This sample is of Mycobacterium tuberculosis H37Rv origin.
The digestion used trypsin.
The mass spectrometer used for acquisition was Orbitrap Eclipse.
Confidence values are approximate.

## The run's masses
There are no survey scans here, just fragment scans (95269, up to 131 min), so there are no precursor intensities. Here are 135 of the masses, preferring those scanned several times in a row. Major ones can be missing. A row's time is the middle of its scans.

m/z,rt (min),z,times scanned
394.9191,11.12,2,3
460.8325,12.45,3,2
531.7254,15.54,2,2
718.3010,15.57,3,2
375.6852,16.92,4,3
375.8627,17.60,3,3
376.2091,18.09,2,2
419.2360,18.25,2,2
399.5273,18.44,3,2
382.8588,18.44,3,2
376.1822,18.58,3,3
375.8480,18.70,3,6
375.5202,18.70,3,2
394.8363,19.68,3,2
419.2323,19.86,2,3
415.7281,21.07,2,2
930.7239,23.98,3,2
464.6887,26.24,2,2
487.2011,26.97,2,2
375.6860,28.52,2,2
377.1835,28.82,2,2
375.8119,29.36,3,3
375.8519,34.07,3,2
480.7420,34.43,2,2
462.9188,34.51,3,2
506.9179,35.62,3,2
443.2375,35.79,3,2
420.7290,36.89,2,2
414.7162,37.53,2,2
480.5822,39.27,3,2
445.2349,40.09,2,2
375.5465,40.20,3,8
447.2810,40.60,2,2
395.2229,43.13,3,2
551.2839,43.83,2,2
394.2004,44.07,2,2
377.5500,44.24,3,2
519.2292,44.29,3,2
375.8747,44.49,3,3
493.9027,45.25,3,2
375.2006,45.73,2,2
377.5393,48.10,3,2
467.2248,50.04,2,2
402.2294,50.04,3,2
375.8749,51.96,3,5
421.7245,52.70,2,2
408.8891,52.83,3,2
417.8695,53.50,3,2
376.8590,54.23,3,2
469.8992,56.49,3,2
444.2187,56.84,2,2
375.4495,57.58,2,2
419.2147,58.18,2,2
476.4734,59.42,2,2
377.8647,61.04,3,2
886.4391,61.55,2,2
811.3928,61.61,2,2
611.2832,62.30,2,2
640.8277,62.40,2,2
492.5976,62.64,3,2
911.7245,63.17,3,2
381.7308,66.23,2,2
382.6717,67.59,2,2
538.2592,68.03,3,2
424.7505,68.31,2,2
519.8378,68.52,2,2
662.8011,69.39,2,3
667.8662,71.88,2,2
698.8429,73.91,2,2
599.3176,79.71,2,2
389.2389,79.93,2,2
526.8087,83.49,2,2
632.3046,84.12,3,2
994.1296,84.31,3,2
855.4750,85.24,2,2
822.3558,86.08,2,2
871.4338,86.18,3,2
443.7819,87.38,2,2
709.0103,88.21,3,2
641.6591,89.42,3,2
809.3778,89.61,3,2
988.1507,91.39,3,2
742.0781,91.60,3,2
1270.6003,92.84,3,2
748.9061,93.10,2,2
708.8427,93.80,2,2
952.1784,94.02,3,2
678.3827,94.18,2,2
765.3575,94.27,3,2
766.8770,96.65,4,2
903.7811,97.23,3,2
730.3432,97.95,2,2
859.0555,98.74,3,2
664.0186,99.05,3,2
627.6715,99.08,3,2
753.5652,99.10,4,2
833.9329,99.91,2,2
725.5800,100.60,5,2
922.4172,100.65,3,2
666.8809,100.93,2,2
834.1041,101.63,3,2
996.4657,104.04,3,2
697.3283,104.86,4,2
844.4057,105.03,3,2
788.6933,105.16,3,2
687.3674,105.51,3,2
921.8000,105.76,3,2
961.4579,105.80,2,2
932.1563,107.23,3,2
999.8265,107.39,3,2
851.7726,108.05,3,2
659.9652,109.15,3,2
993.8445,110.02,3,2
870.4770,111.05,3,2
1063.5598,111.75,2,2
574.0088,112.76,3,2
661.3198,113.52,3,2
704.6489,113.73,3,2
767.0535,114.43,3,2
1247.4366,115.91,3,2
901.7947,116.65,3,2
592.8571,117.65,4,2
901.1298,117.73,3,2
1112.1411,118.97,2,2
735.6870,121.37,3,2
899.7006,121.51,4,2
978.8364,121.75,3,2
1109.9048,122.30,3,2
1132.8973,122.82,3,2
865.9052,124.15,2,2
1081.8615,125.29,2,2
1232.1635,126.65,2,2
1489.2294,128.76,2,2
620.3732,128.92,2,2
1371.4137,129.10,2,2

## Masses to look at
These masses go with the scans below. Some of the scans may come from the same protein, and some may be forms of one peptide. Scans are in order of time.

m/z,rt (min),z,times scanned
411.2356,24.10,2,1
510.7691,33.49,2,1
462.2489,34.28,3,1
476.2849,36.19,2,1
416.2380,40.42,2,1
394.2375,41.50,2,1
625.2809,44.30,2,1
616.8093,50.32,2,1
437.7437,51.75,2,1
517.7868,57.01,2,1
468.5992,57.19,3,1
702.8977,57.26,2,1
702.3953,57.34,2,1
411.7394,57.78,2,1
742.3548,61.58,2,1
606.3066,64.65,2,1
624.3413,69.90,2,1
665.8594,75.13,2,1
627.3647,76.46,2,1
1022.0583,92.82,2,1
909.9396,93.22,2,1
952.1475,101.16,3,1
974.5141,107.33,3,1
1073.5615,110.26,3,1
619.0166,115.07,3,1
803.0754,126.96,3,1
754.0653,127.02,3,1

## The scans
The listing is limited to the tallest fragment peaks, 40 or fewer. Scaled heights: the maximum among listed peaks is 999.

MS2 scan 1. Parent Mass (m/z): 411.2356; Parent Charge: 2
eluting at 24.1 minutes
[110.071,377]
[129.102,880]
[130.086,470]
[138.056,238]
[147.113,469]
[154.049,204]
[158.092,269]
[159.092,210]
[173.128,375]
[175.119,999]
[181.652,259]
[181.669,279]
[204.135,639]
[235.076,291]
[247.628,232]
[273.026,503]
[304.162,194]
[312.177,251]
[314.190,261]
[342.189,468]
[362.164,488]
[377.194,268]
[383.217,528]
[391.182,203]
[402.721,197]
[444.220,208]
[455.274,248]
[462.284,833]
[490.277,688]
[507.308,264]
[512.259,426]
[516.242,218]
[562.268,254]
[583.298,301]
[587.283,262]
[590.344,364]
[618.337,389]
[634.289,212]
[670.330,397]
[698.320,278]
Ions assigned: 147.113 [y1], 204.135 [y2], 377.194 [b3], 490.277 [b4], 618.337 [b5], 129.102 [y1-H2O], 130.086 [y1-NH3], 462.284 [a4], 590.344 [a5], 402.721 [p-NH3++]
Rank 1: RYGIQGK
Probability correct: 0.95
Lower-ranked matches: none
Protein: Conserved protein (Rv2061c, O86340)
Probable second peptide in the scan: SM[Oxidation]LSQSAEAHR [z=3] - 175.119 [y1], 235.076 [b2], 312.177 [y2], 383.217 [y3], 512.259 [y4], 583.298 [y5], 670.330 [y6]

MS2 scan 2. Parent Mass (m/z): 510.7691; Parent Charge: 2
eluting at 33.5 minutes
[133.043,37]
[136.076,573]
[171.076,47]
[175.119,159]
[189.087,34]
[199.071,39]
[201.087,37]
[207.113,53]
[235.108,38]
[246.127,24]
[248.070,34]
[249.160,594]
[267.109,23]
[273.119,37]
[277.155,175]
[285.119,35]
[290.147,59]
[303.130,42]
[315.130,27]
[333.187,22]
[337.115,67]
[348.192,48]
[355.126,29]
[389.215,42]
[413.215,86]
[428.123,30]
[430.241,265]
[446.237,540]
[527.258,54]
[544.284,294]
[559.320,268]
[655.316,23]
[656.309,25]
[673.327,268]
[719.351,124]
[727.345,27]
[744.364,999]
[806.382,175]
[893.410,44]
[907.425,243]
Ions assigned: no ion series assigned
Rank 1: no confident match
Seems to contain ions of: LYAENPSAR [z=2] - 175.119 [y1], 277.155 [b2], 333.187 [y3], 348.192 [b3], 430.241 [y4], 544.284 [y5], 673.327 [y6], 744.364 [y7], 907.425 [y8]

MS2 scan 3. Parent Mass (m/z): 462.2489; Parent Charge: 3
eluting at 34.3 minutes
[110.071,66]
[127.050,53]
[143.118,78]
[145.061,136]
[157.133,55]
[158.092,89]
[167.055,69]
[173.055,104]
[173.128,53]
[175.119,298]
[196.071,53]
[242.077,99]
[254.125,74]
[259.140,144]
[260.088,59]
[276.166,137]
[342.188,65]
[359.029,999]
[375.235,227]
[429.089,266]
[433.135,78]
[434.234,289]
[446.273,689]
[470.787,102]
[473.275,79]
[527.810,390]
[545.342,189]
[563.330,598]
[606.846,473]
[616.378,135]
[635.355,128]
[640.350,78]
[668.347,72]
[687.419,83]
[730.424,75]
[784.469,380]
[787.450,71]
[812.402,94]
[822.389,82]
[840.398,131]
Ions assigned: 175.119 [y1], 276.166 [y2], 375.235 [y3], 446.273 [y4], 545.342 [y5], 616.378 [y6], 687.419 [y7], 784.469 [y8], 470.787 [y9++], 527.810 [y10++], 563.330 [y11++], 606.846 [y12++], 635.355 [y13++], 173.055 [b2], 260.088 [b3], 840.398 [b9], 158.092 [y1-NH3], 259.140 [y2-NH3], 242.077 [b3-H2O], 822.389 [b9-H2O], 145.061 [a2], 812.402 [a9], 342.188 [internal-ANR]
Rank 1: DGSANRPAAVAVTR
Probability correct: 0.99
Lower-ranked matches: none
Protein: Copper transporter MctB (mctB, P9WJ83)

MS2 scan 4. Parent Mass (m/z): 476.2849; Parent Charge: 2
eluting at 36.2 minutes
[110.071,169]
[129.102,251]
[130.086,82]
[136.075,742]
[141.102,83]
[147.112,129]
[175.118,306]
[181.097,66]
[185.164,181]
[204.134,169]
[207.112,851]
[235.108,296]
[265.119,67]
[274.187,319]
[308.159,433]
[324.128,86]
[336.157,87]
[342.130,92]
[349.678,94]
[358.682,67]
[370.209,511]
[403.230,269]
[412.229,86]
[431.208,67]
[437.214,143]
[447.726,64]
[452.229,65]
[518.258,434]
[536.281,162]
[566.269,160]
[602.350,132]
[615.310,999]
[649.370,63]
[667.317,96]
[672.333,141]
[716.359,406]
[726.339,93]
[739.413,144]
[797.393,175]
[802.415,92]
Ions assigned: 147.112 [y1], 204.134 [y2], 602.350 [y6], 739.413 [y7], 370.209 [y7++], 536.281 [b5], 649.370 [b6], 403.230 [b8++], 129.102 [y1-H2O], 130.086 [y1-NH3], 185.164 [a2], 324.128 [internal-HDA], 437.214 [internal-HDAL], 110.071 [imm H]
Rank 1: IVHDALVGK
Probability correct: 0.99
Lower-ranked matches: none
Protein: Copper transporter MctB (mctB, P9WJ83)
Probable second peptide in the scan: AYTPDEVR [z=2] - 175.118 [y1], 235.108 [b2], 274.187 [y2], 336.157 [b3], 518.258 [y4], 615.310 [y5], 716.359 [y6]

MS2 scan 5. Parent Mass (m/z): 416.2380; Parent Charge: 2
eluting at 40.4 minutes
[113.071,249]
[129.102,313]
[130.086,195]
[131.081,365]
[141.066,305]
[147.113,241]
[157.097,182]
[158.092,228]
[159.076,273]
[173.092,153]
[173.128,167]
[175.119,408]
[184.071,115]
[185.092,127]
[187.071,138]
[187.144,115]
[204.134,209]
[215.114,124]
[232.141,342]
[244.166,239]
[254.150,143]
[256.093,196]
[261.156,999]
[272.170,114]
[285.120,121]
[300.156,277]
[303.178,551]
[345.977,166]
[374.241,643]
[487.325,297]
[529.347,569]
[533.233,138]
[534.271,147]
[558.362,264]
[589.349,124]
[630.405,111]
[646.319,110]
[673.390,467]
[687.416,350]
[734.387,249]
Ions assigned: 175.119 [y1], 232.141 [y2], 303.178 [y3], 529.347 [y5], 687.416 [y7], 158.092 [y1-NH3], 215.114 [y2-NH3], 184.071 [b3-H2O], 285.120 [b4-H2O]
Rank 1: GSGTLLAGR
Probability correct: 0.98
Lower-ranked matches: none
Protein: Copper transporter MctB (mctB, P9WJ83)
Probable second peptide in the scan: GTDALIGGK [z=2] - 147.113 [y1], 159.076 [b2], 204.134 [y2], 261.156 [y3], 374.241 [y4], 487.325 [y5], 558.362 [y6], 673.390 [y7]

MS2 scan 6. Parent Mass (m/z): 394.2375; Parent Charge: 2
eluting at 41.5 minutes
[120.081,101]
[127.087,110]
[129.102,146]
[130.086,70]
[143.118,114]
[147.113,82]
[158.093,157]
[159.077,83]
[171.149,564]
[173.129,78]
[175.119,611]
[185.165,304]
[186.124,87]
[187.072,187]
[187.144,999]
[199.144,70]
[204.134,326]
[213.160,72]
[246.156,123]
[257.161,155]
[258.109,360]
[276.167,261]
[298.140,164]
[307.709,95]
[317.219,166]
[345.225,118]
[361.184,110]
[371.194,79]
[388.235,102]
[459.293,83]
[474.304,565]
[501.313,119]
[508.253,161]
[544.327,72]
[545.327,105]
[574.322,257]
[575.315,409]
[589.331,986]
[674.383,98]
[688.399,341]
Ions assigned: 175.119 [y1], 474.304 [y4], 589.331 [y5], 688.399 [y6], 199.144 [b2], 158.093 [y1-NH3], 257.161 [y2-NH3], 171.149 [a2]
Rank 1: VVDSIVR
Probability correct: 0.95
Lower-ranked matches: none
Protein: Nitrogen regulatory protein P-II (glnB, P9WN31)

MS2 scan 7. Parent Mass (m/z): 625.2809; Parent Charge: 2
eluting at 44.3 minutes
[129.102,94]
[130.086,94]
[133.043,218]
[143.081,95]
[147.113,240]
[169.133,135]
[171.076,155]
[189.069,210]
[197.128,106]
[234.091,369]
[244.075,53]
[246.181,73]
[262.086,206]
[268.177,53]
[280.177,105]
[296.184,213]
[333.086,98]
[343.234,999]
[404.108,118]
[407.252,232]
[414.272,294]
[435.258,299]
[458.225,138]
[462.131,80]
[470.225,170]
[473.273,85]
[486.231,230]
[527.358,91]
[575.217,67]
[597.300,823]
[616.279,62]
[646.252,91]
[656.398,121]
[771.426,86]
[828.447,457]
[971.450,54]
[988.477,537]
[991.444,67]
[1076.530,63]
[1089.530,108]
Ions assigned: 147.113 [y1], 246.181 [y2], 343.234 [y3], 414.272 [y4], 527.358 [y5], 656.398 [y6], 771.426 [y7], 828.447 [y8], 988.477 [y9], 1089.530 [y10], 262.086 [b2], 129.102 [y1-H2O], 130.086 [y1-NH3], 971.450 [y9-NH3], 486.231 [y9-NH3++], 244.075 [b2-H2O], 404.108 [b3-H2O], 133.043 [a1], 234.091 [a2], 616.279 [p-H2O++], 169.133 [internal-PV-CO], 197.128 [internal-PV], 333.086 [internal-C[Carbamidomethyl]GD], 462.131 [internal-C[Carbamidomethyl]GDE]
Rank 1: C[Carbamidomethyl]TC[Carbamidomethyl]GDELAPVK
Probability correct: 0.99
Lower-ranked matches: none
Protein: Metallothionein (mymT, P9WK09)

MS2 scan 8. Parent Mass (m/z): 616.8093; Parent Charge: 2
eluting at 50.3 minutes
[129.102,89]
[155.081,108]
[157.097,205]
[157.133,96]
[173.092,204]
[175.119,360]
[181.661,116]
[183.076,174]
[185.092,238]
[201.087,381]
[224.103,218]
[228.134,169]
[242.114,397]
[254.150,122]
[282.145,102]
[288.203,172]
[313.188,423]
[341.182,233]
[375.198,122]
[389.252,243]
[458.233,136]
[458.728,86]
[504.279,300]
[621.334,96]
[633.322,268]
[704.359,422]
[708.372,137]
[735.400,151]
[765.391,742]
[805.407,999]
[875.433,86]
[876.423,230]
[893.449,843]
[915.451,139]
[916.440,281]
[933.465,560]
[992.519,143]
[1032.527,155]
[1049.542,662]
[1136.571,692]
Ions assigned: 175.119 [y1], 288.203 [y2], 504.279 [y4], 633.322 [y5], 704.359 [y6], 805.407 [y7], 933.465 [y8], 1032.527 [y9], 201.087 [b2], 915.451 [y8-H2O], 916.440 [y8-NH3], 458.233 [y8-H2O++], 183.076 [b2-H2O], 282.145 [b3-H2O], 173.092 [a2], 228.134 [internal-VQ]
Rank 1: EAVQTAESELR
Probability correct: 0.99
Lower-ranked matches: none
Protein: Uncharacterized protein (Rv2664, I6Y9Z5)

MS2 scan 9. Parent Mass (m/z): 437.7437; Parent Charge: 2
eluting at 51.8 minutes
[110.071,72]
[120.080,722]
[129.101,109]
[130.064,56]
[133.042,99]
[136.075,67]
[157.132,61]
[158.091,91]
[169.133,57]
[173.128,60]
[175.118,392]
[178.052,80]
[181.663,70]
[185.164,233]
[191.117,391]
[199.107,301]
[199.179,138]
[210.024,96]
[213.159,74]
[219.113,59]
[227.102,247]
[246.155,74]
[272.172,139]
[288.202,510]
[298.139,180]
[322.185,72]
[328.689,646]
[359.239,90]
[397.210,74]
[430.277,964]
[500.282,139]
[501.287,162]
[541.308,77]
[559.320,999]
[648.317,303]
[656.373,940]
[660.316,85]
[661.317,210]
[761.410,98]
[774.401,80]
Ions assigned: 175.118 [y1], 246.155 [y2], 359.239 [y3], 430.277 [y4], 559.320 [y5], 656.373 [y6], 328.689 [y6++], 219.113 [b2], 158.091 [y1-NH3], 541.308 [y5-H2O], 191.117 [a2], 199.107 [internal-PE-CO], 227.102 [internal-PE], 298.139 [internal-APE], 120.080 [imm F]
Rank 1: FAPEAIAR
Probability correct: 0.99
Lower-ranked matches: none
Protein: Exopolyphosphatase 2 (ppx2, P96374)

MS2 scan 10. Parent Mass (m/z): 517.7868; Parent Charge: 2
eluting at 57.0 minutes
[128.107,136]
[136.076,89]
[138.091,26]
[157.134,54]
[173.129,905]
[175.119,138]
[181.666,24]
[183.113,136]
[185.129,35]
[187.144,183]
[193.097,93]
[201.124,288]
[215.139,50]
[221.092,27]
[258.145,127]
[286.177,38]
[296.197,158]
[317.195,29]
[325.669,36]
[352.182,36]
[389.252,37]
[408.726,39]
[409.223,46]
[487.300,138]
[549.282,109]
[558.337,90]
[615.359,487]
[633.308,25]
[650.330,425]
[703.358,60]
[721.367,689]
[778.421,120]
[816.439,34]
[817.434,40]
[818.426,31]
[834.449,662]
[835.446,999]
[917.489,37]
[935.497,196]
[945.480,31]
Ions assigned: 175.119 [y1], 389.252 [y3], 549.282 [y4], 650.330 [y5], 325.669 [y5++], 721.367 [y6], 834.449 [y7], 935.497 [y8], 201.124 [b2], 633.308 [y5-NH3], 703.358 [y6-H2O], 352.182 [y6-H2O++], 816.439 [y7-H2O], 408.726 [y7-H2O++], 917.489 [y8-H2O], 183.113 [b2-H2O], 296.197 [b3-H2O], 173.129 [a2], 157.134 [internal-LA-CO], 185.129 [internal-LA], 187.144 [internal-TL-CO], 215.139 [internal-TL], 286.177 [internal-TLA]
Rank 1: VTLATC[Carbamidomethyl]TLR
Probability correct: 0.99
Lower-ranked matches: none
Protein: Conserved protein (Rv2061c, O86340)
Probable second peptide in the scan: SLGYGAGLAAR [z=2] - 258.145 [b3], 317.195 [y3], 487.300 [y5], 558.337 [y6], 615.359 [y7], 778.421 [y8], 835.446 [y9]

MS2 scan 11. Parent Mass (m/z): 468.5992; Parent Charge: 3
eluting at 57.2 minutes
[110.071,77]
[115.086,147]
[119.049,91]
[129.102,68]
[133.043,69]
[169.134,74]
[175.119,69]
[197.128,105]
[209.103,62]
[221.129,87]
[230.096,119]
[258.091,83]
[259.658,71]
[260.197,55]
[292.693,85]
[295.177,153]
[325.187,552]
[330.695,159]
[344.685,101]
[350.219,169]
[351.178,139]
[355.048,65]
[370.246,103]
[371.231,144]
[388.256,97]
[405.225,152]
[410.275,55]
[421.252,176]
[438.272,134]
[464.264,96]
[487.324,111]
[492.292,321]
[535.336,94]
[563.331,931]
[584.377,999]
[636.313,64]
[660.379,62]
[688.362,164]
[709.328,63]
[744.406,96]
Ions assigned: 260.197 [y2], 388.256 [y3], 487.324 [y4], 584.377 [y5], 292.693 [y5++], 744.406 [y6], 350.219 [b3], 421.252 [b4], 492.292 [b5], 563.331 [b6], 660.379 [b7], 330.695 [b7++], 129.102 [y1-H2O], 370.246 [y3-H2O], 371.231 [y3-NH3], 535.336 [a6], 169.134 [internal-PV-CO], 197.128 [internal-PV], 209.103 [internal-HA], 230.096 [internal-PC[Carbamidomethyl]-CO], 258.091 [internal-PC[Carbamidomethyl]], 325.187 [internal-PVQ], 351.178 [internal-HAAA], 438.272 [internal-PVQI], 110.071 [imm H], 133.043 [imm C(cam)]
Rank 1: VIHAAAPC[Carbamidomethyl]PVQIK
Probability correct: 0.99
Lower-ranked matches: none
Protein: Probable fatty-acid-CoA ligase FadD4 (Fatty-acid-CoA synthetase) (Fatty-acid-CoA synthase) (fadD4, P96396)

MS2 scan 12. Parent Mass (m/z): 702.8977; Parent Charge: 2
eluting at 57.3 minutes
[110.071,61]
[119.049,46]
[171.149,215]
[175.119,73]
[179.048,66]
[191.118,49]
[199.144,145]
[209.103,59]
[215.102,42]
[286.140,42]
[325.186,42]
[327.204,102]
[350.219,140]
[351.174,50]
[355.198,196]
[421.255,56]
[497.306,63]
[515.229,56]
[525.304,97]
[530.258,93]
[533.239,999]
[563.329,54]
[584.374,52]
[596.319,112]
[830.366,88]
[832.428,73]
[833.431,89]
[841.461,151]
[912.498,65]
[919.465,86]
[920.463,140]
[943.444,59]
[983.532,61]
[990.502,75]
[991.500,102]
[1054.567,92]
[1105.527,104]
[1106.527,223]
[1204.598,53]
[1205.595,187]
Ions assigned: 584.374 [y5], 841.461 [y7], 912.498 [y8], 983.532 [y9], 1054.567 [y10], 596.319 [y11++], 350.219 [b3], 421.255 [b4], 563.329 [b6], 110.071 [imm H]
Rank 1: VIHAAAPC[Carbamidomethyl]PVQIK picked at isotope +1
Probability correct: 0.99
Lower-ranked matches: none
Protein: Probable fatty-acid-CoA ligase FadD4 (Fatty-acid-CoA synthetase) (Fatty-acid-CoA synthase) (fadD4, P96396)

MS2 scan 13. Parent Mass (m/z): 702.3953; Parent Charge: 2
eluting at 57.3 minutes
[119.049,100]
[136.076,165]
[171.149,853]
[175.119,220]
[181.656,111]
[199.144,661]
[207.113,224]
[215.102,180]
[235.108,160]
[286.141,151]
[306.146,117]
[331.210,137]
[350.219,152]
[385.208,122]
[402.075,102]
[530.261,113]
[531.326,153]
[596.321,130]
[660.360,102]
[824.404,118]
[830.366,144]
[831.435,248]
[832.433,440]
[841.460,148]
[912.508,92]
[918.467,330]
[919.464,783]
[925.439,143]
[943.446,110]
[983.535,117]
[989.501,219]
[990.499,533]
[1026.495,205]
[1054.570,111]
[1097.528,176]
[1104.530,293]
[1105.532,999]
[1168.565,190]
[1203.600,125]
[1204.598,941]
Ions assigned: 841.460 [y7], 983.535 [y9], 1054.570 [y10], 596.321 [y11++], 350.219 [b3]
Rank 1: VIHAAAPC[Carbamidomethyl]PVQIK
Probability correct: 0.90
Lower-ranked matches: none
Protein: Probable fatty-acid-CoA ligase FadD4 (Fatty-acid-CoA synthetase) (Fatty-acid-CoA synthase) (fadD4, P96396)
Probable second peptide in the scan: VVVDASGNESIGVR [z=2] - 175.119 [y1], 199.144 [b2], 331.210 [y3], 531.326 [y5], 831.435 [y8], 918.467 [y9], 989.501 [y10], 1104.530 [y11], 1203.600 [y12]

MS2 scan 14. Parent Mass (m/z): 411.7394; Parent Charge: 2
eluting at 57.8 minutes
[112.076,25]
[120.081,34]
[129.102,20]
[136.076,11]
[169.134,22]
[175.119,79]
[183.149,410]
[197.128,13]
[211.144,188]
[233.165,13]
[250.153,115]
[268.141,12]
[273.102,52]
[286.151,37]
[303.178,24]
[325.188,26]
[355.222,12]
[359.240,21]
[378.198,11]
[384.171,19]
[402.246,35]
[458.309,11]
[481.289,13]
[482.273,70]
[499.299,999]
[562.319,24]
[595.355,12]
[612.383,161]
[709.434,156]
Ions assigned: 378.198 [y4], 562.319 [y6], 129.102 [y1-H2O], 233.165 [a2], 120.081 [imm F]
Rank 1: FLALSGSK
Probability correct: 0.90
Lower-ranked matches: none
Protein: Possible D-xylulose kinase XylB (Xylulokinase) (Xylulose kinase) (xylB, I6Y4K0)
Probable second peptide in the scan: LPIPVQR [z=2] - 175.119 [y1], 211.144 [b2], 303.178 [y2], 402.246 [y3], 499.299 [y4], 612.383 [y5], 709.434 [y6]

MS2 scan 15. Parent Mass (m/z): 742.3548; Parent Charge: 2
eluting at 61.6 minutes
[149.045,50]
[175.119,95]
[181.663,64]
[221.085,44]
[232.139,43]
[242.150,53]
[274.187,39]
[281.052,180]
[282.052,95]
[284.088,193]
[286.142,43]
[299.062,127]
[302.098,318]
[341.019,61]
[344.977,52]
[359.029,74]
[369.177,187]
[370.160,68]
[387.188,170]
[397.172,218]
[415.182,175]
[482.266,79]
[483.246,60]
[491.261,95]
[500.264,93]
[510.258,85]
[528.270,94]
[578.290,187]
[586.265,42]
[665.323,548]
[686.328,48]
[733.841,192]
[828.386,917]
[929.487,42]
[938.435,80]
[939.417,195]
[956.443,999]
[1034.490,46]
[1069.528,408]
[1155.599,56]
Ions assigned: 175.119 [y1], 232.139 [y2], 491.261 [y5], 578.290 [y6], 665.323 [y7], 828.386 [y8], 956.443 [y9], 1069.528 [y10], 302.098 [b3], 415.182 [b4], 528.270 [b5], 938.435 [y9-H2O], 939.417 [y9-NH3], 284.088 [b3-H2O], 397.172 [b4-H2O], 510.258 [b5-H2O], 387.188 [a4], 733.841 [p-NH3++], 242.150 [internal-LQ], 286.142 [internal-GDL]
Rank 1: EGDLLQYSSGTTGR
Probability correct: 0.99
Lower-ranked matches: none
Protein: Probable fatty-acid-CoA ligase FadD4 (Fatty-acid-CoA synthetase) (Fatty-acid-CoA synthase) (fadD4, P96396)

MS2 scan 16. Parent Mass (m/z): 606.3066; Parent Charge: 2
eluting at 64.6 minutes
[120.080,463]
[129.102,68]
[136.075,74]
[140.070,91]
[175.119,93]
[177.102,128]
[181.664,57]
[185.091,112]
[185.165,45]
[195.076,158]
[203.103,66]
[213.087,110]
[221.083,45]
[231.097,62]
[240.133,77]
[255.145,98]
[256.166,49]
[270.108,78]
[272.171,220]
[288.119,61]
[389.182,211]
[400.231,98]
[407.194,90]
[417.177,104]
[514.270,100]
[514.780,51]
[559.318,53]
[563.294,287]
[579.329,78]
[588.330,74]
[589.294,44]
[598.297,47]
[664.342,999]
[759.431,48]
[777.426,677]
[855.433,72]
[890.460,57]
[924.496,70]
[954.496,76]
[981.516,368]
Ions assigned: 175.119 [y1], 272.171 [y2], 400.231 [y3], 563.294 [y4], 664.342 [y5], 777.426 [y6], 924.496 [y7], 981.516 [y8], 231.097 [b2], 288.119 [b3], 255.145 [y2-NH3], 213.087 [b2-H2O], 270.108 [b3-H2O], 417.177 [b4-H2O], 203.103 [a2], 389.182 [internal-YQP], 120.080 [imm F], 136.075 [imm Y]
Rank 1: ETGFITYQPR
Probability correct: 0.99
Lower-ranked matches: none
Protein: Copper transporter MctB (mctB, P9WJ83)

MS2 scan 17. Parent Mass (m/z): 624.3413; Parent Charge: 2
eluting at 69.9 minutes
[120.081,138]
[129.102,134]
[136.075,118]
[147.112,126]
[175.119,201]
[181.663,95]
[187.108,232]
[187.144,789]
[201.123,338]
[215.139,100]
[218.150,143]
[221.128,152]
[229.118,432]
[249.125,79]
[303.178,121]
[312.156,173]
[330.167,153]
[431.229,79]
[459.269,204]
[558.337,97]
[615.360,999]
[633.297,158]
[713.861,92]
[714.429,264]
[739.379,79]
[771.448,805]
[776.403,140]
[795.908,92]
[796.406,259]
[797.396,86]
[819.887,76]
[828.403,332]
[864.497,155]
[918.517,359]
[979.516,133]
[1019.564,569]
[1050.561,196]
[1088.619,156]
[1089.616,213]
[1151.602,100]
Ions assigned: 175.119 [y1], 459.269 [y4], 558.337 [y5], 615.360 [y6], 714.429 [y7], 771.448 [y8], 918.517 [y9], 1019.564 [y10], 229.118 [b2], 330.167 [b3], 312.156 [b3-H2O], 201.123 [a2], 221.128 [internal-TF-CO], 249.125 [internal-TF], 120.081 [imm F]
Rank 1: VETFGVGVGQVR
Probability correct: 0.99
Lower-ranked matches: none
Protein: Possible D-xylulose kinase XylB (Xylulokinase) (Xylulose kinase) (xylB, I6Y4K0)

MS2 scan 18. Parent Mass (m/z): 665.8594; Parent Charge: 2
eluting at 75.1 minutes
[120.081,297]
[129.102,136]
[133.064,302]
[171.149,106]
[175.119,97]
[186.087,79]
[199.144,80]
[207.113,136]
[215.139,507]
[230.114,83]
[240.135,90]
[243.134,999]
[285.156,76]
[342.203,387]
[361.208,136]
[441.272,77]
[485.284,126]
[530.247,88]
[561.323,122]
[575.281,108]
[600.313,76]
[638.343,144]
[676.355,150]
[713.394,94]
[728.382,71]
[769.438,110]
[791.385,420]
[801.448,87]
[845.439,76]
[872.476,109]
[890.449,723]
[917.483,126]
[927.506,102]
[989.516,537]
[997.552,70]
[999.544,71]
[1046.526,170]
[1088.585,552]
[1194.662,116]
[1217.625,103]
Ions assigned: 361.208 [y3], 561.323 [y5], 676.355 [y6], 791.385 [y7], 890.449 [y8], 989.516 [y9], 1088.585 [y10], 1217.625 [y11], 243.134 [b2], 342.203 [b3], 441.272 [b4], 129.102 [y1-H2O], 600.313 [y11-H2O++], 215.139 [a2], 171.149 [internal-VV-CO], 199.144 [internal-VV]
Rank 1: IEVVVDDSIVDK
Probability correct: 0.99
Lower-ranked matches: none
Protein: Nitrogen regulatory protein P-II (glnB, P9WN31)

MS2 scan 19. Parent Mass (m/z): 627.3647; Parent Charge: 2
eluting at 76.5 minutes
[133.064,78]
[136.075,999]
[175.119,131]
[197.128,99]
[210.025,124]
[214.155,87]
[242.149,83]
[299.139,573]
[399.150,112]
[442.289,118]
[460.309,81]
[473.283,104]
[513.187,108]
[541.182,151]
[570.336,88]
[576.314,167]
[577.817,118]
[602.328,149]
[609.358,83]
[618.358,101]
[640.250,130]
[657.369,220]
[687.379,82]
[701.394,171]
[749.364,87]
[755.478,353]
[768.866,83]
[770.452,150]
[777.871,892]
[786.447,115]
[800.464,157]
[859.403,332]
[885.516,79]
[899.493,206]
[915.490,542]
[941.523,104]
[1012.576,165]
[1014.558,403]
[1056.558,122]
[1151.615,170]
Ions assigned: 175.119 [y1], 570.336 [y6], 657.369 [y7], 770.452 [y8], 899.493 [y9], 1012.576 [y10], 242.149 [b2], 214.155 [a2], 618.358 [p-H2O++]
Rank 1: QLIELSGAPVAR
Probability correct: 0.99
Lower-ranked matches: none
Protein: Possible D-xylulose kinase XylB (Xylulokinase) (Xylulose kinase) (xylB, I6Y4K0)
Probable second peptide in the scan: YYGGC[Carbamidomethyl]EHVDVVENLAR [z=3] - 473.283 [y4], 602.328 [y5], 701.394 [y6], 800.464 [y7], 915.490 [y8], 1014.558 [y9], 1151.615 [y10]

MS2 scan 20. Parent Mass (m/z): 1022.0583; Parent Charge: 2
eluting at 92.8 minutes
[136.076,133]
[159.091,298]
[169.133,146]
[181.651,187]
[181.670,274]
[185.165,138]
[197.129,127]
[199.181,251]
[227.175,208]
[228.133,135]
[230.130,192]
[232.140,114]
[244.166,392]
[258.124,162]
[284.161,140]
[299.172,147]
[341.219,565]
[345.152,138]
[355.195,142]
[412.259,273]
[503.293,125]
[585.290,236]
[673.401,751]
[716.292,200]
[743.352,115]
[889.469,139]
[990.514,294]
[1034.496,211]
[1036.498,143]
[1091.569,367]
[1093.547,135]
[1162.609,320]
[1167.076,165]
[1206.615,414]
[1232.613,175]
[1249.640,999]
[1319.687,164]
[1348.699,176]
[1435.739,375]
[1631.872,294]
Ions assigned: 232.140 [y2], 503.293 [y5], 673.401 [y7], 889.469 [y9], 990.514 [y10], 1091.569 [y11], 1162.609 [y12], 1249.640 [y13], 1348.699 [y14], 1435.739 [y15], 1631.872 [y17], 227.175 [b2], 341.219 [b3], 412.259 [b4], 1232.613 [y13-NH3], 199.181 [a2], 169.133 [internal-PV-CO], 197.129 [internal-PV], 228.133 [internal-LN], 284.161 [internal-PVS], 299.172 [internal-LNA], 355.195 [internal-APVS]
Rank 1: LLNAPVSVSATTTDGLGLTGR
Probability correct: 0.99
Lower-ranked matches: none
Protein: 2-C-methyl-D-erythritol 2,4-cyclodiphosphate synthase (ispF, P9WKG5)

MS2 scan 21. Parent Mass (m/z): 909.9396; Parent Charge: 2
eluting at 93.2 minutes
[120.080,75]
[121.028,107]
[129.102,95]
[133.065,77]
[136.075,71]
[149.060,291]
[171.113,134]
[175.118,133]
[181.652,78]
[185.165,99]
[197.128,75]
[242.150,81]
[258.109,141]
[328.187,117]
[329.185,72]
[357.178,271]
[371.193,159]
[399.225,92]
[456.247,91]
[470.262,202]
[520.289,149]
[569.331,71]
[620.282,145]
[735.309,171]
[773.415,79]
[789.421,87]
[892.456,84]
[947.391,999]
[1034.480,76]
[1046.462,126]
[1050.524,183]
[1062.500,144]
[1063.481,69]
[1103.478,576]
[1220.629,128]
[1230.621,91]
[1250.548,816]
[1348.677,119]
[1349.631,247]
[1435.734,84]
Ions assigned: 175.118 [y1], 620.282 [y5], 735.309 [y6], 947.391 [y8], 1046.462 [y9], 1103.478 [y10], 1250.548 [y11], 1349.631 [y12], 328.187 [b3], 399.225 [b4], 470.262 [b5], 569.331 [b6], 773.415 [b8], 185.165 [a2], 197.128 [internal-VP], 242.150 [internal-AAV], 258.109 [internal-DAA], 357.178 [internal-DAAV], 371.193 [internal-LDAA], 120.080 [imm F]
Rank 1: VLDAAVFGVPDDEMGQR
Probability correct: 0.99
Lower-ranked matches: none
Protein: Probable fatty-acid-CoA ligase FadD4 (Fatty-acid-CoA synthetase) (Fatty-acid-CoA synthase) (fadD4, P96396)
Probable second peptide in the scan: VAVLSGAGISAESGVPTFR [z=2] - 171.113 [b2], 520.289 [y4], 892.456 [y8], 1050.524 [y10], 1220.629 [y12]

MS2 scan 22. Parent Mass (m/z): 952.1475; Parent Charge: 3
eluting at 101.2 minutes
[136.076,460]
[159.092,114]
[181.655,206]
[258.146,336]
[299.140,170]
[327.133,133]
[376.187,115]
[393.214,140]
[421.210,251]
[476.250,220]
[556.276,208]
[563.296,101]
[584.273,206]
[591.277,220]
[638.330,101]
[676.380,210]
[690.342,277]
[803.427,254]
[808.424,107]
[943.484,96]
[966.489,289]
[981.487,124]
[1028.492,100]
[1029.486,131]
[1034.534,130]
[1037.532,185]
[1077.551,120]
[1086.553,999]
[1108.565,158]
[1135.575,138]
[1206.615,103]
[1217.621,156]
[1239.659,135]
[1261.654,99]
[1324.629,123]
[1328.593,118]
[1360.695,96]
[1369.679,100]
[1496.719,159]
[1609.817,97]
Ions assigned: 476.250 [y5], 591.277 [y6], 690.342 [y7], 803.427 [y8], 966.489 [y9], 1037.532 [y10], 1324.629 [y13], 1496.719 [y15], 1609.817 [y16], 981.487 [y19++], 1086.553 [y21++], 1217.621 [y23++], 258.146 [b3], 421.210 [b4], 584.273 [b5], 1108.565 [b10], 393.214 [y8-H2O++], 1077.551 [y21-H2O++], 556.276 [a5], 299.140 [internal-YY-CO], 327.133 [internal-YY], 563.296 [internal-PINTH], 676.380 [internal-PINTHL], 136.076 [imm Y]
Rank 1: SGLYYVPINTHLTASEAAYIVDNSGAK
Probability correct: 0.99
Lower-ranked matches: none
Protein: Probable fatty-acid-CoA ligase FadD4 (Fatty-acid-CoA synthetase) (Fatty-acid-CoA synthase) (fadD4, P96396)

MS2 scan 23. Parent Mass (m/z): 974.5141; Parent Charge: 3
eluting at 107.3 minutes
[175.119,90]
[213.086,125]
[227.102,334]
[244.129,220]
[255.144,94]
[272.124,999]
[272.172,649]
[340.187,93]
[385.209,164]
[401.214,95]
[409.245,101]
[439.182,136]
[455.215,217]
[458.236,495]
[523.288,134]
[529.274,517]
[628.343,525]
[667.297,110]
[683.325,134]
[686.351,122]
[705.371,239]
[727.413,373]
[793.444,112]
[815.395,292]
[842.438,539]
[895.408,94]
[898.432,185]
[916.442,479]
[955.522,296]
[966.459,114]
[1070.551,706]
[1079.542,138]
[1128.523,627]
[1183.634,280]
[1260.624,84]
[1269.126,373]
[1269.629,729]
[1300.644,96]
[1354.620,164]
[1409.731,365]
Ions assigned: 175.119 [y1], 966.459 [y8], 1079.542 [y9], 955.522 [y17++], 842.438 [b8], 793.444 [b15++]
Rank 1: PYIGADKPAVILYPSGTVISFDELEAR
Probability correct: 0.40
Lower-ranked matches: none
Protein: Probable fatty-acid-CoA ligase FadD4 (Fatty-acid-CoA synthetase) (Fatty-acid-CoA synthase) (fadD4, P96396), if the peptide is right

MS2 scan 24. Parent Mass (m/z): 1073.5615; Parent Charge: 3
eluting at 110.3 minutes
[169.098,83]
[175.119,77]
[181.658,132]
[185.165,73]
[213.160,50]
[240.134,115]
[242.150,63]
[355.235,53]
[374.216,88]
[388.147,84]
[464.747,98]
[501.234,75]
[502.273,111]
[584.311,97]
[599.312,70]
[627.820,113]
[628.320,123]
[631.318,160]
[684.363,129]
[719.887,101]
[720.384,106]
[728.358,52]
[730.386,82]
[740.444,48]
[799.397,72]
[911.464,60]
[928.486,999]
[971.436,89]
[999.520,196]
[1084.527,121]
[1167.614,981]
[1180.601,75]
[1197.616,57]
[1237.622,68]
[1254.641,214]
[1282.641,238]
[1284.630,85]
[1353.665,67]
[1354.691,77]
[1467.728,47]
Ions assigned: 175.119 [y1], 374.216 [y3], 502.273 [y4], 631.318 [y5], 730.386 [y6], 928.486 [y8], 464.747 [y8++], 999.520 [y9], 1167.614 [y11], 584.311 [y11++], 1282.641 [y12], 1353.665 [y13], 1467.728 [y14], 213.160 [b2], 728.358 [b7], 799.397 [b8], 971.436 [b10], 1084.527 [b11], 1197.616 [b12], 1254.641 [b13], 911.464 [y8-NH3], 185.165 [a2], 169.098 [internal-PA], 240.134 [internal-PAA], 242.150 [internal-GIA], 355.235 [internal-LGIA], 388.147 [internal-DQGS]
Rank 1: LVDQGSQAGDLLGIALLSNADPAAPTVEQAQR
Probability correct: 0.99
Lower-ranked matches: none
Protein: Copper transporter MctB (mctB, P9WJ83)

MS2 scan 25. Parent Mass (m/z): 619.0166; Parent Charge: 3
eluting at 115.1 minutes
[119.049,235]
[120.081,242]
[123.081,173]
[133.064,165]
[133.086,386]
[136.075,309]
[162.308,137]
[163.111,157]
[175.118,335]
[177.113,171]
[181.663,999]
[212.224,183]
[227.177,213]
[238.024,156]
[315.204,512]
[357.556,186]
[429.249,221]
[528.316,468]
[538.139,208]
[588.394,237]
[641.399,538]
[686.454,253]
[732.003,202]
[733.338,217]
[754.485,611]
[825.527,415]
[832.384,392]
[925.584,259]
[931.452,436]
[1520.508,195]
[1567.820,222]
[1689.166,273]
Ions assigned: 315.204 [y3], 429.249 [y4], 528.316 [y5], 641.399 [y6], 754.485 [y7], 825.527 [y8], 832.384 [b8], 931.452 [b9], 120.081 [imm F]
Rank 1: AAAQFDEVVVAILVNPAK
Probability correct: 0.90
Lower-ranked matches: none
Protein: Phosphopantetheine adenylyltransferase (coaD, P9WPA5)

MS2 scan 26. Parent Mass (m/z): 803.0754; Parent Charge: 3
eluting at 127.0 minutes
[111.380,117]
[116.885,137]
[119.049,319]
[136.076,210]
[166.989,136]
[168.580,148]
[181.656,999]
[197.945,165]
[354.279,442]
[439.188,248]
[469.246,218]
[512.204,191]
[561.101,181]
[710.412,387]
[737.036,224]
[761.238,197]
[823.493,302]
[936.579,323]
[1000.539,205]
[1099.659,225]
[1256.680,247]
Ions assigned: 710.412 [y6], 823.493 [y7], 936.579 [y8], 1099.659 [y9], 136.076 [imm Y]
Rank 1: M[Oxidation]TPTFSDLAEAQYLLLTTFTK
Probability correct: 0.60
Lower-ranked matches: none
Protein: Conserved protein (Rv2061c, O86340), if the peptide is right

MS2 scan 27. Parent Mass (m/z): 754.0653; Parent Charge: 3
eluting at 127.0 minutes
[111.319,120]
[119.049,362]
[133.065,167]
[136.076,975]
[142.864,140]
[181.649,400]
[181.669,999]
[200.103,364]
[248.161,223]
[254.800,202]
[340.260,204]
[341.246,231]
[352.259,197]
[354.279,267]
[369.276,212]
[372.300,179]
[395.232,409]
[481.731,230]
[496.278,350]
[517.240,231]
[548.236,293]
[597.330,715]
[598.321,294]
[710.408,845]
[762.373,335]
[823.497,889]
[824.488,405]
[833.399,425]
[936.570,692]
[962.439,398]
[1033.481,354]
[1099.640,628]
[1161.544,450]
Ions assigned: 248.161 [y2], 395.232 [y3], 496.278 [y4], 597.330 [y5], 710.408 [y6], 823.497 [y7], 936.570 [y8], 1099.640 [y9], 762.373 [b7], 833.399 [b8], 962.439 [b9], 1033.481 [b10], 1161.544 [b11], 200.103 [internal-AQ], 340.260 [internal-LLL], 548.236 [internal-PTFSD], 136.076 [imm Y]
Rank 1: TPTFSDLAEAQYLLLTTFTK
Probability correct: 0.99
Lower-ranked matches: none
Protein: Conserved protein (Rv2061c, O86340)

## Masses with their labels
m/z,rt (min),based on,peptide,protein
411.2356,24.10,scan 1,RYGIQGK,Conserved protein (O86340)
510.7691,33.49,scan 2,not assigned,-
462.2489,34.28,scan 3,DGSANRPAAVAVTR,mctB
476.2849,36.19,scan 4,IVHDALVGK,mctB
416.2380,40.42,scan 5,GSGTLLAGR,mctB
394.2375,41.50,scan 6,VVDSIVR,glnB
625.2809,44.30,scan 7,C[Carbamidomethyl]TC[Carbamidomethyl]GDELAPVK,mymT
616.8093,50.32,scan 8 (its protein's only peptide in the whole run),EAVQTAESELR,Uncharacterized protein (I6Y9Z5) (rests on one peptide)
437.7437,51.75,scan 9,FAPEAIAR,ppx2
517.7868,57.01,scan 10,VTLATC[Carbamidomethyl]TLR,Conserved protein (O86340)
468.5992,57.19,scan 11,VIHAAAPC[Carbamidomethyl]PVQIK,fadD4
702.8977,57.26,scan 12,VIHAAAPC[Carbamidomethyl]PVQIK picked at isotope +1,fadD4
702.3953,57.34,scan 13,VIHAAAPC[Carbamidomethyl]PVQIK,fadD4
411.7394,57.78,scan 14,FLALSGSK,xylB
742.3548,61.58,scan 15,EGDLLQYSSGTTGR,fadD4
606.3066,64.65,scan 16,ETGFITYQPR,mctB
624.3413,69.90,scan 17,VETFGVGVGQVR,xylB
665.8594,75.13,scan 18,IEVVVDDSIVDK,glnB
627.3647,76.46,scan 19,QLIELSGAPVAR,xylB
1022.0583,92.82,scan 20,LLNAPVSVSATTTDGLGLTGR,ispF
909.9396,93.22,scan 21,VLDAAVFGVPDDEMGQR,fadD4
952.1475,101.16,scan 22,SGLYYVPINTHLTASEAAYIVDNSGAK,fadD4
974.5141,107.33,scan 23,PYIGADKPAVILYPSGTVISFDELEAR (only a guess),"fadD4, if the peptide is right"
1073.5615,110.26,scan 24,LVDQGSQAGDLLGIALLSNADPAAPTVEQAQR,mctB
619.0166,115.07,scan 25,AAAQFDEVVVAILVNPAK,coaD
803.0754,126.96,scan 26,M[Oxidation]TPTFSDLAEAQYLLLTTFTK (uncertain),"Conserved protein (O86340), if the peptide is right"
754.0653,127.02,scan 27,TPTFSDLAEAQYLLLTTFTK,Conserved protein (O86340)

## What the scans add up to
- Scans 1, 10 and 27: 3 peptides of Conserved protein (Rv2061c, O86340). These scans cover residues 2-21, 62-70 and 100-106 of its 134 residues. Scan 26 may belong here too.
- Scans 3, 4, 5, 16 and 24: 5 peptides of Copper transporter MctB (mctB, P9WJ83). These scans cover residues 76-84, 151-182, 191-200 and 239-261 of its 314 residues.
- Scans 6 and 18: 2 peptides of Nitrogen regulatory protein P-II (glnB, P9WN31). These scans cover residues 61-79 of its 112 residues.
- Scans 11, 12, 13, 15, 21 and 22: 4 peptides of Probable fatty-acid-CoA ligase FadD4 (Fatty-acid-CoA synthetase) (Fatty-acid-CoA synthase) (fadD4, P96396). These scans cover residues 102-128, 185-198, 309-321 and 458-474 of its 537 residues. Scan 23 may belong here too.
- Scans 14, 17 and 19: 3 peptides of Possible D-xylulose kinase XylB (Xylulokinase) (Xylulose kinase) (xylB, I6Y4K0). These scans cover residues 191-202, 346-357 and 439-446 of its 448 residues.